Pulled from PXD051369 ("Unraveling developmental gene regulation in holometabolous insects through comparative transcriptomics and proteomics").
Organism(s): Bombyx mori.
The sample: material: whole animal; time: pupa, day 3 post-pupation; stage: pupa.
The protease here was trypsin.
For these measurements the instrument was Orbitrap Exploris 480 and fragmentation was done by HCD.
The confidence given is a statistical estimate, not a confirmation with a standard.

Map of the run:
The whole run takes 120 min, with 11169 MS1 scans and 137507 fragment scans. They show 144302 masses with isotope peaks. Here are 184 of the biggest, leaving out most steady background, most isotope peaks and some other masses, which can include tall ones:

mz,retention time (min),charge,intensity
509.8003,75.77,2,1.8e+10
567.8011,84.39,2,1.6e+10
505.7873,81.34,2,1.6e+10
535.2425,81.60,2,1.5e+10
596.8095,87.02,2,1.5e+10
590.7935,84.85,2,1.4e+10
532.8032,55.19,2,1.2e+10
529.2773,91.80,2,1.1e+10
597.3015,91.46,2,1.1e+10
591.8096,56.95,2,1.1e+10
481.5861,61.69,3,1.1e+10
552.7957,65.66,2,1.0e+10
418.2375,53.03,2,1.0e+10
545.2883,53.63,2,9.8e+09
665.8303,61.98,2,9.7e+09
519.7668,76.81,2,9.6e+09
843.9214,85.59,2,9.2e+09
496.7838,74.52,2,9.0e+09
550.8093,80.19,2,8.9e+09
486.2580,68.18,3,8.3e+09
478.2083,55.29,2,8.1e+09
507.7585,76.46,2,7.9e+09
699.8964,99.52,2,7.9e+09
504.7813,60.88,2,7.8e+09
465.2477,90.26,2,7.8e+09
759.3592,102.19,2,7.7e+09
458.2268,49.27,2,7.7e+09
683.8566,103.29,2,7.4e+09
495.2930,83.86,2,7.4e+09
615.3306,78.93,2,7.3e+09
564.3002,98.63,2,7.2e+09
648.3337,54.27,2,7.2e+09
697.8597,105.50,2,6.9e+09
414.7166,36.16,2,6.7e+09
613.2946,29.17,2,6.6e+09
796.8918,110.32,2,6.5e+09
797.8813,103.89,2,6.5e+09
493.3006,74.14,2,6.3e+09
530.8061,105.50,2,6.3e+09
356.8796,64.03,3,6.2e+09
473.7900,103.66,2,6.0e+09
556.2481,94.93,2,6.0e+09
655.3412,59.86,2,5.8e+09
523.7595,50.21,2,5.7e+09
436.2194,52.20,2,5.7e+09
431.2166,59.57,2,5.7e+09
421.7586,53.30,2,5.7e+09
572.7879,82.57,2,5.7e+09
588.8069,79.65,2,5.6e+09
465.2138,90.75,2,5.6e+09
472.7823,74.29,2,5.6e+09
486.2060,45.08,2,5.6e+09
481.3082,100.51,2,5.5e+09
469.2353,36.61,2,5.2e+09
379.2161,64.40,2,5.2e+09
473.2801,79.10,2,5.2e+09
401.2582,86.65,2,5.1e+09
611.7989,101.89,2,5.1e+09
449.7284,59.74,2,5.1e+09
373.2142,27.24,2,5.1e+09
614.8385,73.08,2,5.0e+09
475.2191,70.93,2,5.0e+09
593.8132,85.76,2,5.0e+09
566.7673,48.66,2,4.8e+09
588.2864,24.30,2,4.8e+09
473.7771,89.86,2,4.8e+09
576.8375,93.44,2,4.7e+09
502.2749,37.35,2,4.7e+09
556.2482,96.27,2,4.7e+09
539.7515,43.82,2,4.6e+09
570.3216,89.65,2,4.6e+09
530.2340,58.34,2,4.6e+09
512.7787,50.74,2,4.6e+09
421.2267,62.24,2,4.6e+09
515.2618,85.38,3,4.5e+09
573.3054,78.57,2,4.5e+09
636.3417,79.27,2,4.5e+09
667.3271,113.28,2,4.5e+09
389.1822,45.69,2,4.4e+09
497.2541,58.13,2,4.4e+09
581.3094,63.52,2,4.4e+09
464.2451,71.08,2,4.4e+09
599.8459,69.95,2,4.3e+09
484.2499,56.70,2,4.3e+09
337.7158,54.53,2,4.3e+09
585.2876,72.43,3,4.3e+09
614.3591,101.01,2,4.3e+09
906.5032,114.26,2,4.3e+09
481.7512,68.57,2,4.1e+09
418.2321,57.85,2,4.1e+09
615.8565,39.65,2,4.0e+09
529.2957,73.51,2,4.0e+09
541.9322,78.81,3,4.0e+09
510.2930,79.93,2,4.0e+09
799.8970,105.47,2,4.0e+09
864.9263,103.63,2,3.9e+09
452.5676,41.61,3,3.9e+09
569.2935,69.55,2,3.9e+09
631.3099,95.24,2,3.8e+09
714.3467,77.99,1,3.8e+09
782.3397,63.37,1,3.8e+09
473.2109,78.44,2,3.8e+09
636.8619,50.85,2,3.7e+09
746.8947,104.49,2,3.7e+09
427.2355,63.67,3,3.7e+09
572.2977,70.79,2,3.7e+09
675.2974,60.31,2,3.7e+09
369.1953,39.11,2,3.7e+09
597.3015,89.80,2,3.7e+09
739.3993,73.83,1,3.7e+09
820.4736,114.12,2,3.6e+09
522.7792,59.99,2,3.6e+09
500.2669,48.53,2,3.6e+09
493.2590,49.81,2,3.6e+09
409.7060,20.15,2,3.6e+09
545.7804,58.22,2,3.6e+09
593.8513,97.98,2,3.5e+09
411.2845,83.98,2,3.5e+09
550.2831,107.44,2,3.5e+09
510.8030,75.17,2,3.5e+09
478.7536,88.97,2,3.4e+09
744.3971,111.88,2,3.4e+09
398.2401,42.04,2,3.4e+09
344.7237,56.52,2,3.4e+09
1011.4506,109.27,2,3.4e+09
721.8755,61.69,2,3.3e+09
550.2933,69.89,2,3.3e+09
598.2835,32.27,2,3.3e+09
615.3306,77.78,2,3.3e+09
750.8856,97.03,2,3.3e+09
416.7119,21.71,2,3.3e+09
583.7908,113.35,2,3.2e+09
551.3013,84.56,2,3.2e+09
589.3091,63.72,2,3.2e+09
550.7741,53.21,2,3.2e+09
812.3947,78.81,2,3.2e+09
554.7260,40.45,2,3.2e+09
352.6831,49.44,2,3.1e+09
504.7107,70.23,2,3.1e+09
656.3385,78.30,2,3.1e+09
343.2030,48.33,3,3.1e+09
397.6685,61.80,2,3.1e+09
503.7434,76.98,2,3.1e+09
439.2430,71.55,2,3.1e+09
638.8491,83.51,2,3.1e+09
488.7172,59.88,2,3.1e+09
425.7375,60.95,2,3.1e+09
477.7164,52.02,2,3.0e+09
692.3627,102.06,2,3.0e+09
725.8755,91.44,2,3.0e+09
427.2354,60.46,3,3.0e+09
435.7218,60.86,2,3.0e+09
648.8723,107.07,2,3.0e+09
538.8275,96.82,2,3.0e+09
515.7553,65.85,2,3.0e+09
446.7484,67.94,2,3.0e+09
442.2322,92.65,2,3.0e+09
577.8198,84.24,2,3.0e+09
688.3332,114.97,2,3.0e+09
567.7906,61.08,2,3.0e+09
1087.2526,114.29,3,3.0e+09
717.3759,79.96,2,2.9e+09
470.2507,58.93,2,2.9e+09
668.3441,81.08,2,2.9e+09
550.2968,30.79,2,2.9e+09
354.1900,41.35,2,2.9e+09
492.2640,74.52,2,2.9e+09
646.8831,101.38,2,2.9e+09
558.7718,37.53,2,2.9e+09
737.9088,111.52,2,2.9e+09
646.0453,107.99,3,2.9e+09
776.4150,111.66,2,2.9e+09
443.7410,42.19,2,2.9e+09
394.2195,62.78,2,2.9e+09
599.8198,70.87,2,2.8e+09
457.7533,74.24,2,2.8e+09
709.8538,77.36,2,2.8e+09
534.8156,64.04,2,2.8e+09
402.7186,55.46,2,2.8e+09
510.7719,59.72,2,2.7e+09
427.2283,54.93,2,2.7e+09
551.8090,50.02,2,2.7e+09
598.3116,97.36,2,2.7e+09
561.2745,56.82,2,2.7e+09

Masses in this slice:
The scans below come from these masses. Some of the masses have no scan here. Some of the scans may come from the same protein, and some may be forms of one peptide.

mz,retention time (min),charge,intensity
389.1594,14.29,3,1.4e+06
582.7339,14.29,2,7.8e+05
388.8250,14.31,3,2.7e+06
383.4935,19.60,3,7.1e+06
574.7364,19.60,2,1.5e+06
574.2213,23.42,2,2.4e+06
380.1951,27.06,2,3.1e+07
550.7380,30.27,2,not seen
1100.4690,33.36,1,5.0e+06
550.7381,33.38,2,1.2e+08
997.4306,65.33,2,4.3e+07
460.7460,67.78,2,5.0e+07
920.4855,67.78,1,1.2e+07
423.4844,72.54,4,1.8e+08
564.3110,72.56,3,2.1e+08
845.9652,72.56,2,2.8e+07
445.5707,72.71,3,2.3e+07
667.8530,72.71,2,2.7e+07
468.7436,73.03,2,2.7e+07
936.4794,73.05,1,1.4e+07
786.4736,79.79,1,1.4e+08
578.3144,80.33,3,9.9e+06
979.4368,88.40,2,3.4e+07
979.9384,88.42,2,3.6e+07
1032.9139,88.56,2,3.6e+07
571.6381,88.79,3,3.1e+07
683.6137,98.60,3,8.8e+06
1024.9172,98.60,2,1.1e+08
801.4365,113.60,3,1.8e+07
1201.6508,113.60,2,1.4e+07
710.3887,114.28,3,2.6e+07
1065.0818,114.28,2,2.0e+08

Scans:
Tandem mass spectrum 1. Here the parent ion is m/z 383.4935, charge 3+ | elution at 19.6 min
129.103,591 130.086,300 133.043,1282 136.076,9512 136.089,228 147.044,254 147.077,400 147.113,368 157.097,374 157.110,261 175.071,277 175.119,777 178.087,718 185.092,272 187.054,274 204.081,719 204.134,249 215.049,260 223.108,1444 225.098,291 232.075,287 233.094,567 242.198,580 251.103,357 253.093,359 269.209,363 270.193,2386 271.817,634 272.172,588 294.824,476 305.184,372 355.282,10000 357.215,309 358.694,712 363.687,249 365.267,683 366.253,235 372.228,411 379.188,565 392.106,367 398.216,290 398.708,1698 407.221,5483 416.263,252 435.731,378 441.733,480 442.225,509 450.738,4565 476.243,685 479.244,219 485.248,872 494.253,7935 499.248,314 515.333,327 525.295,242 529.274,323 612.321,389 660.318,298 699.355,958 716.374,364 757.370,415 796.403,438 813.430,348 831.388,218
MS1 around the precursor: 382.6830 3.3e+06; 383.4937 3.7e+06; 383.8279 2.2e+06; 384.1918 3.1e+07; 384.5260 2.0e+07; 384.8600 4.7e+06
Fragment ions: 147.113 y_1 +K; 204.134 y_2 +G; 305.184 y_3 +T; 529.274 y_5 +SH; 660.318 y_6 +M; 757.370 y_7 +P; 379.188 y_7(2+); 232.075 b_2 +C(+57.02)A; 392.106 b_3 +C(+57.02); 129.103 y_1-H2O; 130.086 y_1-NH3; 133.043 a_1; 204.081 a_2
Candidates:
1. C(+57.02)AC(+57.02)PMSHTGK (confidence 90%)
Protein: Hemolin (A0A8R2R804)

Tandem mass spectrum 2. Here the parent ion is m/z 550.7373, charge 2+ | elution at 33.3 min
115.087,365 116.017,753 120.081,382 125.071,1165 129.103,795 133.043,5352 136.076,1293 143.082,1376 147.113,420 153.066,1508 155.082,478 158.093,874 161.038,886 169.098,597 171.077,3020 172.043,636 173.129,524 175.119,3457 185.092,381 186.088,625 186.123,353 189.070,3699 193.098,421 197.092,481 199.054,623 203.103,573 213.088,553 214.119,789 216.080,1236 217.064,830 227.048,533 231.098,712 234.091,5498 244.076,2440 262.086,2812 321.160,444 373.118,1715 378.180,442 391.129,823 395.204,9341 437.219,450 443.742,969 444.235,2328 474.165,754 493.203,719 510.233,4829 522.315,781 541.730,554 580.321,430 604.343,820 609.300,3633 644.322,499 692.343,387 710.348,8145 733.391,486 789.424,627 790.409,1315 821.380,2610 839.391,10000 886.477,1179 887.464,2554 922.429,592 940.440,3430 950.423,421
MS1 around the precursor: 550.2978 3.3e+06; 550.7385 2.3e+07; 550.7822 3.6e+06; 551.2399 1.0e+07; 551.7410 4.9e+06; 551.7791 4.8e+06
Fragment ions: 175.119 y_1 +R; 395.204 y_3 +GY; 510.233 y_4 +D; 609.300 y_5 +V; 710.348 y_6 +T; 839.391 y_7 +E; 940.440 y_8 +T; 262.086 b_2 +C(+57.02)T; 391.129 b_3 +E; 158.093 y_1-NH3; 321.160 y_2-NH3; 378.180 y_3-NH3; 493.203 y_4-NH3; 692.343 y_6-H2O; 821.380 y_7-H2O; 922.429 y_8-H2O; 244.076 b_2-H2O; 373.118 b_3-H2O; 474.165 b_4-H2O; 133.043 a_1; 234.091 a_2; 541.730 parent-H2O(2+); 203.103 internal TE-CO; 213.088 internal TE-H2O; 231.098 internal TE; 136.076 Imm-Y
Candidates:
1. C(+57.02)TETVDGYR (confidence 99%)
Protein: Hemolin (A0A8R2R804)

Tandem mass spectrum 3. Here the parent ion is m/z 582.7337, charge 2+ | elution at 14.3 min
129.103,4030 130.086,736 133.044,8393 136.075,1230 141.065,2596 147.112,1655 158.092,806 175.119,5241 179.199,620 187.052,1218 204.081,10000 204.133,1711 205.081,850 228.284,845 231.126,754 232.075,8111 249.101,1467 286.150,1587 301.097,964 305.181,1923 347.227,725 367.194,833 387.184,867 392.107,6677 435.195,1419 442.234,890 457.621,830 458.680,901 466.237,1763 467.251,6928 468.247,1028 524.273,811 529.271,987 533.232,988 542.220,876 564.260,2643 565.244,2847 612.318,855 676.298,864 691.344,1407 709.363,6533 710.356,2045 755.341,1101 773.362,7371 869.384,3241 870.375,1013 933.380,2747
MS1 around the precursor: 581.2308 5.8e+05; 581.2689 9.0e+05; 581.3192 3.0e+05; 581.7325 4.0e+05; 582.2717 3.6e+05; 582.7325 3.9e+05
Against scan 1, the neutral mass is about 15.99 Da heavier. The peaks in common include that scan's b_2, b_3, y_1, y_2, y_3 and y_5. Moved by the same mass, divided by the ion's charge: scan 1's y_6 to 676.298, y_7 to 773.362, y_7(2+) to 387.184.
Fragment ions: 147.112 y_1 +K; 204.133 y_2 +G; 305.181 y_3 +T; 442.234 y_4 +H; 529.271 y_5 +S; 676.298 y_6 +M(+15.99); 773.362 y_7 +P; 387.184 y_7(2+); 933.380 y_8 +C(+57.02); 232.075 b_2 +C(+57.02)A; 392.107 b_3 +C(+57.02); 129.103 y_1-H2O; 130.086 y_1-NH3; 709.363 y_7-CH4SO; 755.341 y_7-H2O; 869.384 y_8-CH4SO; 458.680 y_8-NH3(2+); 133.044 a_1; 204.081 a_2
Candidates:
1. C(+57.02)AC(+57.02)PM(+15.99)SHTGK (confidence 99%)
Protein: Hemolin (A0A8R2R804)

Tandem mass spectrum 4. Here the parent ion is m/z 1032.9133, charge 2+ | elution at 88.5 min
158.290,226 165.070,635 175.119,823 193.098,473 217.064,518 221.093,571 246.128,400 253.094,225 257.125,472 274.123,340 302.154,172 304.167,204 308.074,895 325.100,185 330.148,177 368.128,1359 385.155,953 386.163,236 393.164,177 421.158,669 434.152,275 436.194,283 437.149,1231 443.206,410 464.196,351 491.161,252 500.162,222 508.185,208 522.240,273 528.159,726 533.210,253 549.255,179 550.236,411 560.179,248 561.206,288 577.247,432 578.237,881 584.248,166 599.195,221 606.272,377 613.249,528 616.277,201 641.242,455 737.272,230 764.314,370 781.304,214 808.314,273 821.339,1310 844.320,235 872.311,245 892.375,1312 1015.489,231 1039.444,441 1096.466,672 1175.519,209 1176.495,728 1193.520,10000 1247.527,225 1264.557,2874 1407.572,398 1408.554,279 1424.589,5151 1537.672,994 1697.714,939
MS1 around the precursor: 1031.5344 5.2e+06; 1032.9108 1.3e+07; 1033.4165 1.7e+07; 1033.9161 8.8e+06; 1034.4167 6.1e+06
Fragment ions: 175.119 y_1 +R; 464.196 y_3 +C(+57.02)E; 578.237 y_4 +N; 764.314 y_5 +W; 821.339 y_6 +G; 892.375 y_7 +A; 1039.444 y_8 +F; 1096.466 y_9 +G; 1193.520 y_10 +P; 1264.557 y_11 +A; 1424.589 y_12 +C(+57.02); 1537.672 y_13 +I; 1697.714 y_14 +C(+57.02); 221.093 b_2 +GY; 368.128 b_3 +M(+15.99); 528.159 b_4 +C(+57.02); 641.242 b_5 +I; 872.311 b_7 +C(+57.02)A; 561.206 y_4-NH3; 1176.495 y_10-NH3; 1247.527 y_11-NH3; 1407.572 y_12-NH3; 577.247 b_5-CH4SO; 737.272 b_6-CH4SO; 808.314 b_7-CH4SO; 193.098 a_2; 500.162 a_4; 613.249 a_5; 844.320 a_7; 246.128 internal C(+57.02)I-CO; 274.123 internal C(+57.02)I; 308.074 internal M(+15.99)C(+57.02); 421.158 internal M(+15.99)C(+57.02)I; 434.152 internal C(+57.02)IC(+57.02)
Candidates:
1. GYM(+15.99)C(+57.02)IC(+57.02)APGFAGWNC(+57.02)ER (confidence 99%)
Protein: Hemolin (A0A8R2R804)

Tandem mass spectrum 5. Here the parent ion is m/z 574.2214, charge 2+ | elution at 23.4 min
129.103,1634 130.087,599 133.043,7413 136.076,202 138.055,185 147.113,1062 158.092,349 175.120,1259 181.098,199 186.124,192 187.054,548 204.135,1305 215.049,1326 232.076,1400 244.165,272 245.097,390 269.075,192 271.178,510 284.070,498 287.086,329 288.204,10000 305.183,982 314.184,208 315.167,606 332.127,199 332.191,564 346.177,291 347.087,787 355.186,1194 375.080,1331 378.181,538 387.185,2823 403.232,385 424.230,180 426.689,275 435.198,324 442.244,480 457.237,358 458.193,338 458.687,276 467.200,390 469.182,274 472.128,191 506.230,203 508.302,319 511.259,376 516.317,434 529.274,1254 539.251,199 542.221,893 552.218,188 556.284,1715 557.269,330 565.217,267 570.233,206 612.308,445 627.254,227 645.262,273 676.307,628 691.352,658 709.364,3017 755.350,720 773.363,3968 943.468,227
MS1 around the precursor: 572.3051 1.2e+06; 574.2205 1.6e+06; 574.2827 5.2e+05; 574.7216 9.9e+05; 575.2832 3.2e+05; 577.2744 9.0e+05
Compared with scan 3, this peptide measures about 17.02 Da lighter. The peaks in common include scan 3's y_1, y_2, y_3, y_4, y_5, y_6, y_7 and y_7(2+). Moved by the same mass: scan 3's b_2 to 215.049, b_3 to 375.080.
Fragment ions: 147.113 y_1 +K; 204.135 y_2 +G; 305.183 y_3 +T; 442.244 y_4 +H; 529.274 y_5 +S; 676.307 y_6 +M(+15.99); 773.363 y_7 +P; 387.185 y_7(2+); 467.200 y_8(2+) +C(+57.02); 215.049 b_2 +C(+39.99)A; 375.080 b_3 +C(+57.02); 472.128 b_4 +P; 129.103 y_1-H2O; 130.087 y_1-NH3; 186.124 y_2-H2O; 424.230 y_4-H2O; 511.259 y_5-H2O; 612.308 y_6-CH4SO; 709.364 y_7-CH4SO; 755.350 y_7-H2O; 355.186 y_7-CH4SO(2+); 378.181 y_7-H2O(2+); 435.198 y_8-CH4SO(2+); 458.193 y_8-H2O(2+); 458.687 y_8-NH3(2+); 187.054 a_2; 347.087 a_3; 542.221 parent-CH4SO(2+); 565.217 parent-H2O(2+); 332.127 internal PM(+15.99)S; 570.233 internal PM(+15.99)SHT; 627.254 internal PM(+15.99)SHTG; 133.043 Imm-C(cam)
Candidates:
1. C(+39.99)AC(+57.02)PM(+15.99)SHTGK (confidence 75%)
Protein: Hemolin (A0A8R2R804), if the peptide is right

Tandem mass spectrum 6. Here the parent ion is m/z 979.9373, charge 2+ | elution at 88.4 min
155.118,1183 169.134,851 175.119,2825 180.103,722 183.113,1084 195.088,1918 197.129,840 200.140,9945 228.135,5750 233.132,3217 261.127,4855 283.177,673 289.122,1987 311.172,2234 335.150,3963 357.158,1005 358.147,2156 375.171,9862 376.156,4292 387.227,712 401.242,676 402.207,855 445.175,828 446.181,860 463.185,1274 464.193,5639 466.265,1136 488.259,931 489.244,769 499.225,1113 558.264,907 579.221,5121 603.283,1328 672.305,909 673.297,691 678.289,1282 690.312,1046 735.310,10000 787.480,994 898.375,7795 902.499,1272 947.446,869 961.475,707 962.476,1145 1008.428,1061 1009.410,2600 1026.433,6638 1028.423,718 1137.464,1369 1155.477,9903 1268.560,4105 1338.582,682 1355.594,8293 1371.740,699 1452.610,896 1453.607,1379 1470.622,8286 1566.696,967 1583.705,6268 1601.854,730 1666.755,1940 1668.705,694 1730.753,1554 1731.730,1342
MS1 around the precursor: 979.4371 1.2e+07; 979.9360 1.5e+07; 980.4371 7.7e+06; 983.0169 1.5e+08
Fragment ions: 175.119 y_1 +R; 335.150 y_2 +C(+57.02); 464.193 y_3 +E; 579.221 y_4 +D; 678.289 y_5 +V; 735.310 y_6 +G; 898.375 y_7 +Y; 1026.433 y_8 +Q; 1155.477 y_9 +E; 1268.560 y_10 +L; 1355.594 y_11 +S; 1470.622 y_12 +D; 1583.705 y_13 +L; 1730.753 y_14 +M(+15.99); 228.135 b_2 +NI; 375.171 b_3 +M(+15.99); 488.259 b_4 +L; 603.283 b_5 +D; 690.312 b_6 +S; 446.181 y_3-H2O; 1008.428 y_8-H2O; 1009.410 y_8-NH3; 1137.464 y_9-H2O; 1452.610 y_12-H2O; 311.172 b_3-CH4SO; 357.158 b_3-H2O; 358.147 b_3-NH3; 672.305 b_6-H2O; 200.140 a_2; 233.132 internal IM(+15.99)-CO; 261.127 internal IM(+15.99); 376.156 internal M(+15.99)LD; 463.185 internal M(+15.99)LDS; 1453.607 y_12-H2O isotope
Candidates:
1. NIM(+15.99)LDSLEQYGVDEC(+57.02)R picked at isotope +1 (confidence 99%)
Protein: Hemolin (A0A8R2R804)

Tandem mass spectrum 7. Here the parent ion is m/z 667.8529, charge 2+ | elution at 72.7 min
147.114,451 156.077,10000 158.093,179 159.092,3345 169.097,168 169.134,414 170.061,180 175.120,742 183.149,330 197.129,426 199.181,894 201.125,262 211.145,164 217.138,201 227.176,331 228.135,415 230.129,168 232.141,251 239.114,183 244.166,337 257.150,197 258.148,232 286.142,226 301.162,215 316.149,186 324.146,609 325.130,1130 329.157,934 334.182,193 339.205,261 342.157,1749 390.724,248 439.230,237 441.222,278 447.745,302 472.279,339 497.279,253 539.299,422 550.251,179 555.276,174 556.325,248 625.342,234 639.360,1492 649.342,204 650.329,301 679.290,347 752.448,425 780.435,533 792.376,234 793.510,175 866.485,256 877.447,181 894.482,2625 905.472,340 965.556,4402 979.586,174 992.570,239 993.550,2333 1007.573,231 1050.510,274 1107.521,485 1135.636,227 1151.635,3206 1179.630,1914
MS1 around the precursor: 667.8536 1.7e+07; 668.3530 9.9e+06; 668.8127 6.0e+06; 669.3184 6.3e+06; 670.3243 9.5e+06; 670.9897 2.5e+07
Fragment ions: 156.077 y_1 +H; 342.157 y_2 +W; 441.222 y_3 +V; 329.157 b_3 +GDR; 539.299 b_5 +PL; 334.182 b_6(2+) +Q; 780.435 b_7 +L; 390.724 b_7(2+); 894.482 b_8 +N; 447.745 b_8(2+); 993.550 b_9 +V; 497.279 b_9(2+); 1179.630 b_10 +W; 324.146 y_2-H2O; 649.342 b_6-H2O; 650.329 b_6-NH3; 877.447 b_8-NH3; 439.230 b_8-NH3(2+); 301.162 a_3; 752.448 a_7; 866.485 a_8; 965.556 a_9; 1151.635 a_10; 183.149 internal PL-CO; 211.145 internal PL; 228.135 internal LN; 339.205 internal PLQ; 159.092 Imm-W
Candidates:
1. GDRPLQLNVWH (confidence 99%)
Protein: Hemolin (A0A8R2R804)

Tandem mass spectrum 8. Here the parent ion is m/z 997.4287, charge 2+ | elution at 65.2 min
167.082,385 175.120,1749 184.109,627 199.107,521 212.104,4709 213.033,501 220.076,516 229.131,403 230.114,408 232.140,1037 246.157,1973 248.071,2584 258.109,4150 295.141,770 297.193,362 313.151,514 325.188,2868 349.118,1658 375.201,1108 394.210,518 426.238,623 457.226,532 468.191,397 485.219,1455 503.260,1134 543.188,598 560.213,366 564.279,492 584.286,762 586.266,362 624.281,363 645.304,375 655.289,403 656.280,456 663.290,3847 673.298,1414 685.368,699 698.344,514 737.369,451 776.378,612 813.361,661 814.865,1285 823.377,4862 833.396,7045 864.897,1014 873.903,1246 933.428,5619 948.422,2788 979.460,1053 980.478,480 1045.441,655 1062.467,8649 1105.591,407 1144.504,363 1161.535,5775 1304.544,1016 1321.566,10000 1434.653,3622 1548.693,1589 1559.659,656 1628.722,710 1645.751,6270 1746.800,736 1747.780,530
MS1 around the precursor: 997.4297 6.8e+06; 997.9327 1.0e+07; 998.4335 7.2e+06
Fragment ions: 175.120 y_1 +R; 246.157 y_2 +A; 375.201 y_3 +E; 503.260 y_4 +Q; 663.290 y_5 +C(+57.02); 776.378 y_6 +I; 833.396 y_7 +G; 948.422 y_8 +D; 1062.467 y_9 +N; 1161.535 y_10 +V; 1321.566 y_11 +C(+57.02); 1434.653 y_12 +L; 1548.693 y_13 +N; 1645.751 y_14 +P; 823.377 y_14(2+); 1746.800 y_15 +T; 873.903 y_15(2+); 248.071 b_2 +SC(+57.02); 349.118 b_3 +T; 560.213 b_5 +PN; 673.298 b_6 +L; 229.131 y_2-NH3; 1045.441 y_9-NH3; 1144.504 y_10-NH3; 1304.544 y_11-NH3; 1628.722 y_14-NH3; 814.865 y_14-NH3(2+); 864.897 y_15-H2O(2+); 543.188 b_5-NH3; 655.289 b_6-H2O; 656.280 b_6-NH3; 220.076 a_2; 645.304 a_6; 184.109 internal PN-CO; 199.107 internal TP; 212.104 internal PN; 230.114 internal QE-CO; 258.109 internal QE; 295.141 internal TPN-H2O; 313.151 internal TPN; 325.188 internal PNL; 426.238 internal TPNL; 485.219 internal PNLC(+57.02); 584.286 internal PNLC(+57.02)V
Candidates:
1. SC(+57.02)TPNLC(+57.02)VNDGIC(+57.02)QEAR (confidence 99%)
Protein: Hemolin (A0A8R2R804)

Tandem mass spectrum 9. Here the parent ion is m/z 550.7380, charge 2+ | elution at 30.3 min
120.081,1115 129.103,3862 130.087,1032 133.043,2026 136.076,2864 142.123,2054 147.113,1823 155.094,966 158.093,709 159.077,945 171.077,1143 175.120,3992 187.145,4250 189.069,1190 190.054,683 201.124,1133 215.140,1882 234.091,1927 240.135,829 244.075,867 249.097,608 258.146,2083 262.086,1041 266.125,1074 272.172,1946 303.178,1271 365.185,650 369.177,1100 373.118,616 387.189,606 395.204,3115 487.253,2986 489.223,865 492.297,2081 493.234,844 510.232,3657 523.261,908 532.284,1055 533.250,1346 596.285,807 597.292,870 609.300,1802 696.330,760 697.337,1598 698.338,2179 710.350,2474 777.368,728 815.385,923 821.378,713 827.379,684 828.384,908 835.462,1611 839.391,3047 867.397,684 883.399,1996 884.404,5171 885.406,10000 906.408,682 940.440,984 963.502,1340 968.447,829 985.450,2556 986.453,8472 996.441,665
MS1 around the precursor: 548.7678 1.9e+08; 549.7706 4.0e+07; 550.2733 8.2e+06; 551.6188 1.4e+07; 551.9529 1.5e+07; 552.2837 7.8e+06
The same precursor as scan 2, but 3 min earlier. Shared peaks include scan 2's b_2, y_1, y_3, y_4, y_5, y_6, y_7 and y_8.
Fragment ions: 175.120 y_1 +R; 395.204 y_3 +GY; 510.232 y_4 +D; 609.300 y_5 +V; 710.350 y_6 +T; 839.391 y_7 +E; 940.440 y_8 +T; 262.086 b_2 +C(+57.02)T; 158.093 y_1-NH3; 821.378 y_7-H2O; 244.075 b_2-H2O; 373.118 b_3-H2O; 133.043 a_1; 234.091 a_2; 136.076 Imm-Y
Candidates:
1. C(+57.02)TETVDGYR (confidence 99%)
Protein: Hemolin (A0A8R2R804)

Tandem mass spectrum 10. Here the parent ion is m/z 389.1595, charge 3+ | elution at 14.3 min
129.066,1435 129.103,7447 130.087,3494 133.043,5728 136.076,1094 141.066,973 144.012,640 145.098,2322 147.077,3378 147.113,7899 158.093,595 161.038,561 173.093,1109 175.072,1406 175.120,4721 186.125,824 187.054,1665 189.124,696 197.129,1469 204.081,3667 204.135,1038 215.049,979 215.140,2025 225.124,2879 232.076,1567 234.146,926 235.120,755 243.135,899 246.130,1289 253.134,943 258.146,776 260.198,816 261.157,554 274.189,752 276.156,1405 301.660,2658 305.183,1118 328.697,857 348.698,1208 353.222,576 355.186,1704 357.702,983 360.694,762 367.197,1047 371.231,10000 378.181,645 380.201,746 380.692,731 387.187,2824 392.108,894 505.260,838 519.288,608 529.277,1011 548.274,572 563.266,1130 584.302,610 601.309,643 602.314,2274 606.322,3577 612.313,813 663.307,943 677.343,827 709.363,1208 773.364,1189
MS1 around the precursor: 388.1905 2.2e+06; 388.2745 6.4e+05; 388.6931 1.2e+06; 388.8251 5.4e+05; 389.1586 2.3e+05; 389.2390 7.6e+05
Fragment ions: 147.113 y_1 +K; 204.135 y_2 +G; 305.183 y_3 +T; 529.277 y_5 +SH; 773.364 y_7 +PM(+15.99); 387.187 y_7(2+); 232.076 b_2 +C(+57.02)A; 392.108 b_3 +C(+57.02); 129.103 y_1-H2O; 130.087 y_1-NH3; 186.125 y_2-H2O; 612.313 y_6-CH4SO; 709.363 y_7-CH4SO; 355.186 y_7-CH4SO(2+); 378.181 y_7-H2O(2+); 133.043 a_1; 204.081 a_2
Candidates:
1. C(+57.02)AC(+57.02)PM(+15.99)SHTGK picked at isotope +1 (confidence 98%)
Protein: Hemolin (A0A8R2R804)

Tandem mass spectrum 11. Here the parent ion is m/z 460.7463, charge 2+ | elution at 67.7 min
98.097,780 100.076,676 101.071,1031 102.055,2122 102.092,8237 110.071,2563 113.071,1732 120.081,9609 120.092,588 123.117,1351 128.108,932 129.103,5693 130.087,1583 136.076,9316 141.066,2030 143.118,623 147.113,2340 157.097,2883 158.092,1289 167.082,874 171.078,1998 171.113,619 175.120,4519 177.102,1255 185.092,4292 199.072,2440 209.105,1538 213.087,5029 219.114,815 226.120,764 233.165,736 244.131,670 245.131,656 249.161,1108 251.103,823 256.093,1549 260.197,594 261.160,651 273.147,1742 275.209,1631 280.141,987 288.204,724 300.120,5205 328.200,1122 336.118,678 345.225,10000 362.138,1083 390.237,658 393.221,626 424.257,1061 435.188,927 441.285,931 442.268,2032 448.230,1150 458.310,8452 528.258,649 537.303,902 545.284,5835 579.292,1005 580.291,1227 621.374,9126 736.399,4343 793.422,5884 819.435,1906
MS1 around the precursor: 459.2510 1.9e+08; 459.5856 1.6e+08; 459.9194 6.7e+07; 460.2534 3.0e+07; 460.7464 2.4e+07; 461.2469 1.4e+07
Fragment ions: 175.120 y_1 +R; 288.204 y_2 +L; 345.225 y_3 +G; 458.310 y_4 +I; 621.374 y_5 +Y; 736.399 y_6 +D; 793.422 y_7 +G; 185.092 b_2 +(+26.02)-TG; 300.120 b_3 +D; 158.092 y_1-NH3; 328.200 y_3-NH3; 441.285 y_4-NH3; 167.082 b_2-H2O; 100.076 a_1; 157.097 a_2; 143.118 internal IG-CO; 171.113 internal IG; 336.118 internal GDY; 136.076 Imm-Y
Candidates:
1. (+26.02)-TGDYIGLR (confidence 85%)
Protein: Hemolin (A0A8R2R804)

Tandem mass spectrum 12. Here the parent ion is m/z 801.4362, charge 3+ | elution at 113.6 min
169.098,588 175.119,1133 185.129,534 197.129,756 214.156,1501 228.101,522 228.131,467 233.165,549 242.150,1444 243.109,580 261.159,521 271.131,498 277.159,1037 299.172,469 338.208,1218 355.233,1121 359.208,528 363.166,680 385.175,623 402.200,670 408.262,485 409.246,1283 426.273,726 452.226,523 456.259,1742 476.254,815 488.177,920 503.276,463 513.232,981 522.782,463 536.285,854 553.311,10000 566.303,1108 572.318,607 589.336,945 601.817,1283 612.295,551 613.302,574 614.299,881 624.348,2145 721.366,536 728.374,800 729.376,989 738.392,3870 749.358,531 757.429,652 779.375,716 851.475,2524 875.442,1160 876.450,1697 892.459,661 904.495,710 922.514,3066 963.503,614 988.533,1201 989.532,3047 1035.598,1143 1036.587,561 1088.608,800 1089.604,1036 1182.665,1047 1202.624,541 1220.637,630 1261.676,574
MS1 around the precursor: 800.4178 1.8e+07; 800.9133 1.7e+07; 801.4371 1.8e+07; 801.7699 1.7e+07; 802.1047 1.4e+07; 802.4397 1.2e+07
Fragment ions: 175.119 y_1 +R; 359.208 y_3 +PS; 456.259 y_4 +P; 553.311 y_5 +P; 277.159 y_5(2+); 624.348 y_6 +A; 738.392 y_7 +N; 851.475 y_8 +I; 922.514 y_9 +A; 1035.598 y_10 +L; 1182.665 y_11 +F; 242.150 b_2 +QL; 355.233 b_3 +I; 426.273 b_4 +A; 589.336 b_5 +Y; 757.429 b_7 +PA; 904.495 b_8 +F; 1220.637 b_12; 536.285 y_5-NH3; 721.366 y_7-NH3; 338.208 b_3-NH3; 408.262 b_4-H2O; 409.246 b_4-NH3; 1202.624 b_12-H2O; 214.156 a_2; 169.098 internal PA; 185.129 internal IA; 233.165 internal FL-CO; 261.159 internal FL; 299.172 internal AIN; 363.166 internal GSAF
Candidates:
1. QLIAYPAFTGSAFLAINAPPPSR (confidence 99%)
Protein: Hemolin (A0A8R2R804)

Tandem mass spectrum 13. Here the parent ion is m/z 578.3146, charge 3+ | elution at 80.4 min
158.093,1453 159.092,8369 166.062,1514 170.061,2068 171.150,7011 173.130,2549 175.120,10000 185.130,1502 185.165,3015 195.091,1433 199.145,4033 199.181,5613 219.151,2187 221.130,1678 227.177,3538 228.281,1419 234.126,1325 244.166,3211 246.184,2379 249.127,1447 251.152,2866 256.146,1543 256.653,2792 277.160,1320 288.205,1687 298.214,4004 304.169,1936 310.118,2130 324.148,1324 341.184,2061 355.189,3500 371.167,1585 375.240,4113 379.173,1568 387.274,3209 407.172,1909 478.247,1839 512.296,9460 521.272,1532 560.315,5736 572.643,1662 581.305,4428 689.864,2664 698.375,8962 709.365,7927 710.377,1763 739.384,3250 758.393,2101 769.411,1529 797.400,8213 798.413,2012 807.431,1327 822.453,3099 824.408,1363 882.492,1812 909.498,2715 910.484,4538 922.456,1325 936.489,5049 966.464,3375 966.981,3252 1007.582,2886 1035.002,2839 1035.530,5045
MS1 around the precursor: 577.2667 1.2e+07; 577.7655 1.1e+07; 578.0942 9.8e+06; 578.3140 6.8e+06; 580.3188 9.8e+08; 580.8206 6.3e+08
Fragment ions: 175.120 y_1 +R; 288.205 y_2 +I; 375.240 y_3 +S; 512.296 y_4 +H; 256.653 y_4(2+); 698.375 y_5 +W; 371.167 b_3 +(+42.01)-GDR; 581.305 b_5 +PL; 709.365 b_6 +Q; 355.189 b_6(2+); 822.453 b_7 +L; 936.489 b_8 +N; 158.093 y_1-NH3; 572.643 parent-NH3(3+); 159.092 Imm-W
Candidates:
1. (+42.01)-GDRPLQLNVWHSIR (confidence 80%)
Protein: Hemolin (A0A8R2R804), if the peptide is right

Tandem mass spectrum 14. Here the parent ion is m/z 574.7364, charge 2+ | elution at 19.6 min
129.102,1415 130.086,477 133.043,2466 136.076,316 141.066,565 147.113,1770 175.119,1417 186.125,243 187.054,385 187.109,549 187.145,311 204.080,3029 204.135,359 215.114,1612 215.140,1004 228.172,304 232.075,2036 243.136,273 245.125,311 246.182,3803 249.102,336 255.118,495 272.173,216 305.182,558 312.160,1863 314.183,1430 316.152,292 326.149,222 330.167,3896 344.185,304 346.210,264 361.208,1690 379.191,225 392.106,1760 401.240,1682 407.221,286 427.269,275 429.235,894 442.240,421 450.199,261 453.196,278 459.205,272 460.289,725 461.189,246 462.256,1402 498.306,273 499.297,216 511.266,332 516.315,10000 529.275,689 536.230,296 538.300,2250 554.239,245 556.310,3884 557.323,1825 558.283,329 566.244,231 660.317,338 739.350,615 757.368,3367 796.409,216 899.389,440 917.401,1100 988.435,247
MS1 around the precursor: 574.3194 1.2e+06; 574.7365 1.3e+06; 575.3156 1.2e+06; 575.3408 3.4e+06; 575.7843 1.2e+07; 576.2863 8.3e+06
The same neutral mass as scan 1, in a different charge state and at about the same time. Shared peaks include that scan's b_3, y_1, y_2, y_3, y_5, y_6, y_7 and y_7(2+).
Fragment ions: 147.113 y_1 +K; 204.135 y_2 +G; 305.182 y_3 +T; 442.240 y_4 +H; 529.275 y_5 +S; 660.317 y_6 +M; 757.368 y_7 +P; 379.191 y_7(2+); 917.401 y_8 +C(+57.02); 459.205 y_8(2+); 988.435 y_9 +A; 232.075 b_2 +C(+57.02)A; 392.106 b_3 +C(+57.02); 129.102 y_1-H2O; 130.086 y_1-NH3; 186.125 y_2-H2O; 187.109 y_2-NH3; 511.266 y_5-H2O; 739.350 y_7-H2O; 899.389 y_8-H2O; 450.199 y_8-H2O(2+); 133.043 a_1; 204.080 a_2; 326.149 internal SHT; 453.196 internal PMSH; 554.239 internal PMSHT
Candidates:
1. C(+57.02)AC(+57.02)PMSHTGK (confidence 99%)
Protein: Hemolin (A0A8R2R804)

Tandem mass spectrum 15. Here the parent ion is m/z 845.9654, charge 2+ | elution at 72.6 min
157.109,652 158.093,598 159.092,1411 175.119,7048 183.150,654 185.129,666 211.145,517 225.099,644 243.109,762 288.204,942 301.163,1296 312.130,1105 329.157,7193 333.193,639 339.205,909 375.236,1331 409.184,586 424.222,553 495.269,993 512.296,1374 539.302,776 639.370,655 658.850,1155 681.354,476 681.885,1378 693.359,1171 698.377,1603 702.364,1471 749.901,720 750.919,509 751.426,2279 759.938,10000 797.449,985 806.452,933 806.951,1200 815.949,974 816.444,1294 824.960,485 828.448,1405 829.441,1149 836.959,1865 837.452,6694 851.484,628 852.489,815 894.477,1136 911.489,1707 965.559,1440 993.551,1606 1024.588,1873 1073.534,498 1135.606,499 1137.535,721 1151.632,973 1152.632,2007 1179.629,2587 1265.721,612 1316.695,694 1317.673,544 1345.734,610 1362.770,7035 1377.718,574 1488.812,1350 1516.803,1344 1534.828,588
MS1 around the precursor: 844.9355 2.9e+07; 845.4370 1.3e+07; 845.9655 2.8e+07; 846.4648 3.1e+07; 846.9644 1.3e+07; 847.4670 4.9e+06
Relative to scan 7, this peptide measures about 356.23 Da heavier. The peaks in common include scan 7's b_3, b_5, b_8, b_9 and b_10. Moved by the same mass: scan 7's y_1 to 512.296 (y_4 here), y_2 to 698.377 (y_5 here), y_3 to 797.449 (y_6 here).
Fragment ions: 175.119 y_1 +R; 288.204 y_2 +I; 375.236 y_3 +S; 512.296 y_4 +H; 698.377 y_5 +W; 797.449 y_6 +V; 911.489 y_7 +N; 1152.632 y_9 +QL; 1265.721 y_10 +L; 1362.770 y_11 +P; 681.885 y_11(2+); 759.938 y_12(2+) +R; 329.157 b_3 +GDR; 539.302 b_5 +PL; 894.477 b_8 +QLN; 993.551 b_9 +V; 1179.629 b_10 +W; 1316.695 b_11 +H; 658.850 b_11(2+); 702.364 b_12(2+) +S; 1516.803 b_13 +I; 157.109 y_1-H2O; 158.093 y_1-NH3; 495.269 y_4-NH3; 681.354 y_5-NH3; 1135.606 y_9-NH3; 1345.734 y_11-NH3; 751.426 y_12-NH3(2+); 312.130 b_3-NH3; 409.184 b_4-NH3; 693.359 b_12-H2O(2+); 749.901 b_13-H2O(2+); 301.163 a_3; 965.559 a_9; 1151.632 a_10; 1488.812 a_13; 836.959 parent-H2O(2+); 837.452 parent-NH3(2+); 183.150 internal PL-CO; 211.145 internal PL; 225.099 internal HS; 339.205 internal PLQ; 159.092 Imm-W
Candidates:
1. GDRPLQLNVWHSIR (confidence 99%)
Protein: Hemolin (A0A8R2R804)

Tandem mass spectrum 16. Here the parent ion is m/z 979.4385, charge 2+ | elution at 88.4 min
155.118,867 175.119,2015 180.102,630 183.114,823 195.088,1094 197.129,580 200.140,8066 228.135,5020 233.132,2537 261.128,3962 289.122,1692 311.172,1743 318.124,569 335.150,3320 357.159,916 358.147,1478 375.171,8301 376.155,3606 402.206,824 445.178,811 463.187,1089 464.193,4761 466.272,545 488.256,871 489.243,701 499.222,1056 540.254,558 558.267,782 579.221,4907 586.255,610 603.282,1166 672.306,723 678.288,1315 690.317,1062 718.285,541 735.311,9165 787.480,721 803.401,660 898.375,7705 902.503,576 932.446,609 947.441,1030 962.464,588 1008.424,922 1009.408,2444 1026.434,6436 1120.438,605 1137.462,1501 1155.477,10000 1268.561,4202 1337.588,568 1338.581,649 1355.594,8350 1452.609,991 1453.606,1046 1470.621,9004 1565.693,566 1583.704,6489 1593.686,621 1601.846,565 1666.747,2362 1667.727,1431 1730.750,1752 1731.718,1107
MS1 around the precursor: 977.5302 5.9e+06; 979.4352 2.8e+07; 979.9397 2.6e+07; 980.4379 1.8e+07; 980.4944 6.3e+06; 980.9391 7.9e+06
Fragment ions: 175.119 y_1 +R; 335.150 y_2 +C(+57.02); 464.193 y_3 +E; 579.221 y_4 +D; 678.288 y_5 +V; 735.311 y_6 +G; 898.375 y_7 +Y; 1026.434 y_8 +Q; 1155.477 y_9 +E; 1268.561 y_10 +L; 1355.594 y_11 +S; 1470.621 y_12 +D; 1583.704 y_13 +L; 1730.750 y_14 +M(+15.99); 228.135 b_2 +NI; 375.171 b_3 +M(+15.99); 488.256 b_4 +L; 603.282 b_5 +D; 690.317 b_6 +S; 803.401 b_7 +L; 932.446 b_8 +E; 318.124 y_2-NH3; 718.285 y_6-NH3; 1008.424 y_8-H2O; 1009.408 y_8-NH3; 1137.462 y_9-H2O; 1337.588 y_11-H2O; 1452.609 y_12-H2O; 1453.606 y_12-NH3; 1565.693 y_13-H2O; 1666.747 y_14-CH4SO; 311.172 b_3-CH4SO; 357.159 b_3-H2O; 358.147 b_3-NH3; 586.255 b_5-NH3; 672.306 b_6-H2O; 200.140 a_2; 947.441 parent-CH4SO(2+); 233.132 internal IM(+15.99)-CO; 261.128 internal IM(+15.99); 376.155 internal M(+15.99)LD; 463.187 internal M(+15.99)LDS; 489.243 internal IM(+15.99)LD; 1338.581 y_11-H2O isotope
Candidates:
1. NIM(+15.99)LDSLEQYGVDEC(+57.02)R (confidence 99%)
Protein: Hemolin (A0A8R2R804)

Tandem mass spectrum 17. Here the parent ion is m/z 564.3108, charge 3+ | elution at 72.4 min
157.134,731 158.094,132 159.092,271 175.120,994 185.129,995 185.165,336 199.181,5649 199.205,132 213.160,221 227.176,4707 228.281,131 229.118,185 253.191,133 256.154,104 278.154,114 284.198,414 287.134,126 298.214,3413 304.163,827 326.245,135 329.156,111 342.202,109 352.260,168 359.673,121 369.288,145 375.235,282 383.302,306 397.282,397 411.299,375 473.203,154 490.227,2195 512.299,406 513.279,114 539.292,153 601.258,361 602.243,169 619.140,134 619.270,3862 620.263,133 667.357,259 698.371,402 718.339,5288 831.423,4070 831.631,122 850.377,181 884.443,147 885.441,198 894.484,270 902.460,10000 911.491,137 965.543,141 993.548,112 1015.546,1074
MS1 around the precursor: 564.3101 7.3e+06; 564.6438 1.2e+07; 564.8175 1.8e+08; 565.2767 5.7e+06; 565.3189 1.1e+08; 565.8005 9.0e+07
The same neutral mass as scan 15, in a different charge state and at about the same time. Recurring here: scan 15's b_5, b_8, b_9, y_1, y_3, y_4, y_5 and y_7.
Fragment ions: 175.120 y_1 +R; 375.235 y_3 +SI; 512.299 y_4 +H; 698.371 y_5 +W; 911.491 y_7 +NV; 329.156 b_3 +GDR; 539.292 b_5 +PL; 667.357 b_6 +Q; 894.484 b_8 +LN; 993.548 b_9 +V; 158.094 y_1-NH3; 159.092 Imm-W
Candidates:
1. GDRPLQLNVWHSIR (confidence 90%)
Protein: Hemolin (A0A8R2R804)
Probable second peptide in the scan: LLALVEGEER/2 at m/z 564.82, with 227.176 b_2; 298.214 b_3; 304.163 y_2; 411.299 b_4; 490.227 y_4; 619.270 y_5; 718.339 y_6; 831.423 y_7; 902.460 y_8; 1015.546 y_9

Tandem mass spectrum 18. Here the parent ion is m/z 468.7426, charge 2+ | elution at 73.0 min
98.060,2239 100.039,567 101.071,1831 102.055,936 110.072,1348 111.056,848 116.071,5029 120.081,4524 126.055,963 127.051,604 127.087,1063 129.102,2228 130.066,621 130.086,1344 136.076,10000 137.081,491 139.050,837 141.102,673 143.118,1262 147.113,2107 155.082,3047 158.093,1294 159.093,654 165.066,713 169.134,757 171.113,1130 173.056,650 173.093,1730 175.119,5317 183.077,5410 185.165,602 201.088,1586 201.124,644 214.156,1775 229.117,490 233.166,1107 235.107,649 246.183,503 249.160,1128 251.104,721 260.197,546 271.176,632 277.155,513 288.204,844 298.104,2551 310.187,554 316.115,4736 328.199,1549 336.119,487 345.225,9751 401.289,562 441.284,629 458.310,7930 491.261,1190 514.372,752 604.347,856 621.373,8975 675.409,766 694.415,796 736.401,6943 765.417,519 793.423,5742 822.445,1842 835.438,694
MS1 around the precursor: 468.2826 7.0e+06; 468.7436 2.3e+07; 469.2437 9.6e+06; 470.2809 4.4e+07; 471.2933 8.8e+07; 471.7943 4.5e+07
Against scan 11, this peptide measures about 15.99 Da heavier. The peaks in common include that scan's y_1, y_2, y_3, y_4, y_5, y_6 and y_7. Shifted by that mass: scan 11's b_2 to 201.088, b_3 to 316.115.
Fragment ions: 175.119 y_1 +R; 288.204 y_2 +L; 345.225 y_3 +G; 458.310 y_4 +I; 621.373 y_5 +Y; 736.401 y_6 +D; 793.423 y_7 +G; 201.088 b_2 +(+42.01)-TG; 316.115 b_3 +D; 158.093 y_1-NH3; 271.176 y_2-NH3; 328.199 y_3-NH3; 441.284 y_4-NH3; 604.347 y_5-NH3; 183.077 b_2-H2O; 298.104 b_3-H2O; 116.071 a_1; 173.093 a_2; 143.118 internal IG-CO; 171.113 internal IG; 173.056 internal GD; 249.160 internal YI-CO; 277.155 internal YI; 336.119 internal GDY; 136.076 Imm-Y; 137.081 Imm-Y isotope
Candidates:
1. (+42.01)-TGDYIGLR (confidence 90%)
Protein: Hemolin (A0A8R2R804)

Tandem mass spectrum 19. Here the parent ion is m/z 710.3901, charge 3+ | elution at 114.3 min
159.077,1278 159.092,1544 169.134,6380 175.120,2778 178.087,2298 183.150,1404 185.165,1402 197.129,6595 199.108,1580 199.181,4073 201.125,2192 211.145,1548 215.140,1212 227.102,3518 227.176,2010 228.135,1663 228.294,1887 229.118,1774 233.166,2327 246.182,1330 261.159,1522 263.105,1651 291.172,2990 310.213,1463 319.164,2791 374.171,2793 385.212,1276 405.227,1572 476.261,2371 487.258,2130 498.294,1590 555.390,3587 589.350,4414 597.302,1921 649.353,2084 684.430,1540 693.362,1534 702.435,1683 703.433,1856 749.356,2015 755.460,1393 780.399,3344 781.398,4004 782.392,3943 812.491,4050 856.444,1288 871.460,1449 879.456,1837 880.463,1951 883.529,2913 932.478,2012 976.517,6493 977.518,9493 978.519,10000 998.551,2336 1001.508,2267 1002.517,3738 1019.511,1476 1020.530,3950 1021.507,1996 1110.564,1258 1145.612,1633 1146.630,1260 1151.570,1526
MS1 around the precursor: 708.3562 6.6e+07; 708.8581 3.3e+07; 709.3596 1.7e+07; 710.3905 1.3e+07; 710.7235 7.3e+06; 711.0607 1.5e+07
Fragment ions: 246.182 y_2 +VK; 555.390 y_5 +PVI; 684.430 y_6 +E; 755.460 y_7 +A; 812.491 y_8 +G; 883.529 y_9 +A; 998.551 y_10 +D; 1145.612 y_11 +F; 227.176 b_2 +LL; 498.294 b_5 +DGV; 871.460 b_8 +PEF; 199.181 a_2
Candidates:
1. LLDGVPEFIFDAGAEPVIVK (confidence 99%)
Protein: Hemolin (A0A8R2R804)

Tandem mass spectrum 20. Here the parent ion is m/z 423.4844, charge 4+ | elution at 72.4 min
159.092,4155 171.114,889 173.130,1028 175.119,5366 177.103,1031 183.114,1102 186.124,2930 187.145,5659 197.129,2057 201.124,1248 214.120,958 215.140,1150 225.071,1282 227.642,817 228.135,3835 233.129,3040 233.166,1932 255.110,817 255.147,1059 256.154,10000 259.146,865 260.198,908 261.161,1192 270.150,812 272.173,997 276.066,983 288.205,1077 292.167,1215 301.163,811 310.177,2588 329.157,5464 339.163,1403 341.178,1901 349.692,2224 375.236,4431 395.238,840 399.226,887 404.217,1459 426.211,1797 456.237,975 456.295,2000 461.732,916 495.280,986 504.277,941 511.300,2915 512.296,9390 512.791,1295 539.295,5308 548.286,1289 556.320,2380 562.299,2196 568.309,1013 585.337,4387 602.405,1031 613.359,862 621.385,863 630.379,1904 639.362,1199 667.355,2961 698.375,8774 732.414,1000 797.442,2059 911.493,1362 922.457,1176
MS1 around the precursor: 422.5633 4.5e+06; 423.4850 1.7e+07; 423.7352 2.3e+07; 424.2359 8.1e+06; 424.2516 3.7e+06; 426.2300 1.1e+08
Same neutral mass as scan 17, in a different charge state and at about the same time. The peaks in common include that scan's b_3, b_5, b_6, y_1, y_3, y_4, y_5 and y_7.
Fragment ions: 175.119 y_1 +R; 288.205 y_2 +I; 375.236 y_3 +S; 512.296 y_4 +H; 698.375 y_5 +W; 349.692 y_5(2+); 797.442 y_6 +V; 399.226 y_6(2+); 911.493 y_7 +N; 512.791 y_8(2+) +L; 329.157 b_3 +GDR; 426.211 b_4 +P; 539.295 b_5 +L; 270.150 b_5(2+); 667.355 b_6 +Q; 341.178 y_5-NH3(2+); 504.277 y_8-NH3(2+); 568.309 y_9-NH3(2+); 301.163 a_3; 511.300 a_5; 639.362 a_6; 173.130 internal SI-CO; 183.114 internal SI-H2O; 186.124 internal NV-CO; 201.124 internal SI; 214.120 internal NV; 228.135 internal LN; 159.092 Imm-W
Candidates:
1. GDRPLQLNVWHSIR (confidence 99%)
Protein: Hemolin (A0A8R2R804)

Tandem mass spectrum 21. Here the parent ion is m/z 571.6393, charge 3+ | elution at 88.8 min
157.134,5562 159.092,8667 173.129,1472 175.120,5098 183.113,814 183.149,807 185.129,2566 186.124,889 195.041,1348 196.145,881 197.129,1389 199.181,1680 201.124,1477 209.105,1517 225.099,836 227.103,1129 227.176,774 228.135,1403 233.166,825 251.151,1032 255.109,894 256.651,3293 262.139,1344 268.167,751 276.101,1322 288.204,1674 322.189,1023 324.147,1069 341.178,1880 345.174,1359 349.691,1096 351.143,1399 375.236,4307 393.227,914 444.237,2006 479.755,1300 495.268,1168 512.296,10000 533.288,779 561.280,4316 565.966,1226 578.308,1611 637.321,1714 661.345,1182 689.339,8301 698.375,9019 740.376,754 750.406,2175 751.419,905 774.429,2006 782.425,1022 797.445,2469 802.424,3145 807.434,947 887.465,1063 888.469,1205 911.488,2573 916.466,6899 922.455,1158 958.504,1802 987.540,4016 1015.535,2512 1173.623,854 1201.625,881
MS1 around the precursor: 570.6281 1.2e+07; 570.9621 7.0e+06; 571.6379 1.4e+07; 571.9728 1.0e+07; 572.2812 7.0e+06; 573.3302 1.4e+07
Relative to scan 15, the neutral mass is about 21.98 Da heavier. Shared peaks include scan 15's y_1, y_2, y_3, y_4, y_5, y_6 and y_7. Moved by the same mass: scan 15's b_3 to 351.143, b_5 to 561.280, b_8 to 916.466, b_9 to 1015.535, b_10 to 1201.625.
Fragment ions: 175.120 y_1 +R; 288.204 y_2 +I; 375.236 y_3 +S; 512.296 y_4 +H; 256.651 y_4(2+); 698.375 y_5 +W; 349.691 y_5(2+); 797.445 y_6 +V; 911.488 y_7 +N; 195.041 b_2 +GD(+21.98); 351.143 b_3 +R; 561.280 b_5 +PL; 689.339 b_6 +Q; 345.174 b_6(2+); 802.424 b_7 +L; 916.466 b_8 +N; 1015.535 b_9 +V; 1201.625 b_10 +W; 495.268 y_4-NH3; 341.178 y_5-NH3(2+); 751.419 y_12-NH3(2+); 661.345 a_6; 774.429 a_7; 888.469 a_8; 987.540 a_9; 1173.623 a_10; 565.966 parent-NH3(3+); 173.129 internal SI-CO; 183.113 internal SI-H2O; 201.124 internal SI; 225.099 internal HS; 228.135 internal LN; 324.147 internal WH; 159.092 Imm-W
Candidates:
1. GDRPLQLNVWHSIR with a sodium ion in place of a proton (+21.982 Da); the site is not settled (confidence 90%)
Protein: Hemolin (A0A8R2R804)

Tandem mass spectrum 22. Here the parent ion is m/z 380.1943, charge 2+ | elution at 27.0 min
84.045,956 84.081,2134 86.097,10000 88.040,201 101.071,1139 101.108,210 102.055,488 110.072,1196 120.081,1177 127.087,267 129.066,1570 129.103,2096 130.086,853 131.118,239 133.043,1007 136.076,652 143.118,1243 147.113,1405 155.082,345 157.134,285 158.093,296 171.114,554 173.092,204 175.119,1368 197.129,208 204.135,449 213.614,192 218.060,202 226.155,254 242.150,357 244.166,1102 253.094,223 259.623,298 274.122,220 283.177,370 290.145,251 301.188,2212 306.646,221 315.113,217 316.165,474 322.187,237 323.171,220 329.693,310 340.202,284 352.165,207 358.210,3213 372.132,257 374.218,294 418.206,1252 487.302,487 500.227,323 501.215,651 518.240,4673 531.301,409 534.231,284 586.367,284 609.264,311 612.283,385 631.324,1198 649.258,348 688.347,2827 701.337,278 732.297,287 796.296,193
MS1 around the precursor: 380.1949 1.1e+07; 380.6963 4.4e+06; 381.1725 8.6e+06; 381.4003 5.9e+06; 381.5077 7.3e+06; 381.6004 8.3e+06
Fragment ions: 147.113 y_1 +K; 204.135 y_2 +G; 301.188 y_3 +P; 358.210 y_4 +G; 518.240 y_5 +C(+57.02); 259.623 y_5(2+); 631.324 y_6 +L; 316.165 y_6(2+); 688.347 y_7 +G; 129.066 b_2 +AG; 242.150 b_3 +L; 129.103 y_1-H2O; 130.086 y_1-NH3; 283.177 y_3-H2O; 501.215 y_5-NH3; 101.071 a_2; 127.087 internal GP-CO; 143.118 internal GL-CO; 155.082 internal GP; 171.114 internal GL; 218.060 internal C(+57.02)G; 274.122 internal LC(+57.02); 315.113 internal C(+57.02)GP; 372.132 internal C(+57.02)GPG; 84.081 Imm-K-NH3; 86.097 Imm-L/I; 101.108 Imm-K; 133.043 Imm-C(cam)
Candidates:
1. AGLC(+57.02)GPGK (confidence 99%)
Protein: Hemolin (A0A8R2R804)

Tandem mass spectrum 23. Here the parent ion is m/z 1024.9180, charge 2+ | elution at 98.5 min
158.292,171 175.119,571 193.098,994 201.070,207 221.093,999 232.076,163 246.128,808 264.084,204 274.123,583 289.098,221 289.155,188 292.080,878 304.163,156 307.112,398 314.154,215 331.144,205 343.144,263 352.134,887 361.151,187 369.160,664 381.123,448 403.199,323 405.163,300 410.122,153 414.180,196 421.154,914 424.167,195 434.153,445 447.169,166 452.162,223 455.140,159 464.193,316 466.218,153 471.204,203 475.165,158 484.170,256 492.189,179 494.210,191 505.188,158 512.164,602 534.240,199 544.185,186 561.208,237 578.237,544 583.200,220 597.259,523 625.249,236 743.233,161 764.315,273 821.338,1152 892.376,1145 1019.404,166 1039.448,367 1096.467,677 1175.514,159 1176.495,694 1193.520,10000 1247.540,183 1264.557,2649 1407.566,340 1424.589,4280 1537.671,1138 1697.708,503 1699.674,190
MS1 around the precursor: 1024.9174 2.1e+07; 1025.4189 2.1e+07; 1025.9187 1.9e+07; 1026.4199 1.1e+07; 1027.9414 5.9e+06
Against scan 4, this peptide measures about 15.99 Da lighter. Shared peaks include that scan's y_7, y_8, y_9, y_10, y_11, y_12, y_13 and y_14. Shifted by that mass: scan 4's b_3 to 352.134, b_4 to 512.164, b_5 to 625.249.
Fragment ions: 175.119 y_1 +R; 304.163 y_2 +E; 464.193 y_3 +C(+57.02); 578.237 y_4 +N; 764.315 y_5 +W; 821.338 y_6 +G; 892.376 y_7 +A; 1039.448 y_8 +F; 1096.467 y_9 +G; 1193.520 y_10 +P; 597.259 y_10(2+); 1264.557 y_11 +A; 1424.589 y_12 +C(+57.02); 1537.671 y_13 +I; 1697.708 y_14 +C(+57.02); 221.093 b_2 +GY; 352.134 b_3 +M; 512.164 b_4 +C(+57.02); 625.249 b_5 +I; 447.169 y_3-NH3; 561.208 y_4-NH3; 1175.514 y_10-H2O; 1176.495 y_10-NH3; 1247.540 y_11-NH3; 1407.566 y_12-NH3; 193.098 a_2; 484.170 a_4; 232.076 internal C(+57.02)A; 246.128 internal C(+57.02)I-CO; 264.084 internal MC(+57.02)-CO; 274.123 internal C(+57.02)I; 292.080 internal MC(+57.02); 405.163 internal MC(+57.02)I; 434.153 internal C(+57.02)IC(+57.02); 455.140 internal YMC(+57.02); 505.188 internal C(+57.02)IC(+57.02)A
Candidates:
1. GYMC(+57.02)IC(+57.02)APGFAGWNC(+57.02)ER (confidence 99%)
Protein: Hemolin (A0A8R2R804)

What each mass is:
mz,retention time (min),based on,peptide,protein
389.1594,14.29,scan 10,C(+57.02)AC(+57.02)PM(+15.99)SHTGK picked at isotope +1,Hemolin (A0A8R2R804)
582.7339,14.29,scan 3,C(+57.02)AC(+57.02)PM(+15.99)SHTGK,Hemolin (A0A8R2R804)
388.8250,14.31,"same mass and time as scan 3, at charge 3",C(+57.02)AC(+57.02)PM(+15.99)SHTGK,Hemolin (A0A8R2R804)
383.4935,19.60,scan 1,C(+57.02)AC(+57.02)PMSHTGK,Hemolin (A0A8R2R804)
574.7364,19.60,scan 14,C(+57.02)AC(+57.02)PMSHTGK,Hemolin (A0A8R2R804)
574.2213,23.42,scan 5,C(+39.99)AC(+57.02)PM(+15.99)SHTGK (uncertain),"Hemolin (A0A8R2R804), if the peptide is right"
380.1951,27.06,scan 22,AGLC(+57.02)GPGK,Hemolin (A0A8R2R804)
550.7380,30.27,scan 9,C(+57.02)TETVDGYR,Hemolin (A0A8R2R804)
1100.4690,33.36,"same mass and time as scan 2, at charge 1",C(+57.02)TETVDGYR,Hemolin (A0A8R2R804)
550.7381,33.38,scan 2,C(+57.02)TETVDGYR,Hemolin (A0A8R2R804)
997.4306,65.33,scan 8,SC(+57.02)TPNLC(+57.02)VNDGIC(+57.02)QEAR,Hemolin (A0A8R2R804)
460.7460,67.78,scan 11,(+26.02)-TGDYIGLR,Hemolin (A0A8R2R804)
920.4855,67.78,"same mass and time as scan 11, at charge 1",(+26.02)-TGDYIGLR,Hemolin (A0A8R2R804)
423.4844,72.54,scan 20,GDRPLQLNVWHSIR,Hemolin (A0A8R2R804)
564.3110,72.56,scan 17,GDRPLQLNVWHSIR,Hemolin (A0A8R2R804)
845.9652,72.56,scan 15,GDRPLQLNVWHSIR,Hemolin (A0A8R2R804)
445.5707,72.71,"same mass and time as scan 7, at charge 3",GDRPLQLNVWH,Hemolin (A0A8R2R804)
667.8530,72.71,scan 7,GDRPLQLNVWH,Hemolin (A0A8R2R804)
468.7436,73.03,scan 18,(+42.01)-TGDYIGLR,Hemolin (A0A8R2R804)
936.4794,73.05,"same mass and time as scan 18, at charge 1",(+42.01)-TGDYIGLR,Hemolin (A0A8R2R804)
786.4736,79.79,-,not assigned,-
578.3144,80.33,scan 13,(+42.01)-GDRPLQLNVWHSIR (uncertain),"Hemolin (A0A8R2R804), if the peptide is right"
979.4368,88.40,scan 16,NIM(+15.99)LDSLEQYGVDEC(+57.02)R,Hemolin (A0A8R2R804)
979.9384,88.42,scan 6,NIM(+15.99)LDSLEQYGVDEC(+57.02)R picked at isotope +1,Hemolin (A0A8R2R804)
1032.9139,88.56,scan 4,GYM(+15.99)C(+57.02)IC(+57.02)APGFAGWNC(+57.02)ER,Hemolin (A0A8R2R804)
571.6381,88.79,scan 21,"GDRPLQLNVWHSIR plus a sodium ion in place of a proton (+21.982 Da), site not determined",Hemolin (A0A8R2R804)
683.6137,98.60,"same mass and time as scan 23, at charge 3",GYMC(+57.02)IC(+57.02)APGFAGWNC(+57.02)ER,Hemolin (A0A8R2R804)
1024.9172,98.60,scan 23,GYMC(+57.02)IC(+57.02)APGFAGWNC(+57.02)ER,Hemolin (A0A8R2R804)
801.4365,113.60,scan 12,QLIAYPAFTGSAFLAINAPPPSR,Hemolin (A0A8R2R804)
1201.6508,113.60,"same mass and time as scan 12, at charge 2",QLIAYPAFTGSAFLAINAPPPSR,Hemolin (A0A8R2R804)
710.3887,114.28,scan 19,LLDGVPEFIFDAGAEPVIVK,Hemolin (A0A8R2R804)
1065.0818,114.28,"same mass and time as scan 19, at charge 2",LLDGVPEFIFDAGAEPVIVK,Hemolin (A0A8R2R804)

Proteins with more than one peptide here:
- Scans 1, 2, 3, 4, 6, 7, 8, 9, 10, 11, 12, 14, 15, 16, 17, 18, 19, 20, 21, 22 and 23: 11 peptides of Hemolin (A0A8R2R804). These scans cover residues 3565-3606, 3678-3710, 3714-3730, 3737-3763 and 3769-3791 of its 4228 residues. Scans 5 and 13 may belong here too.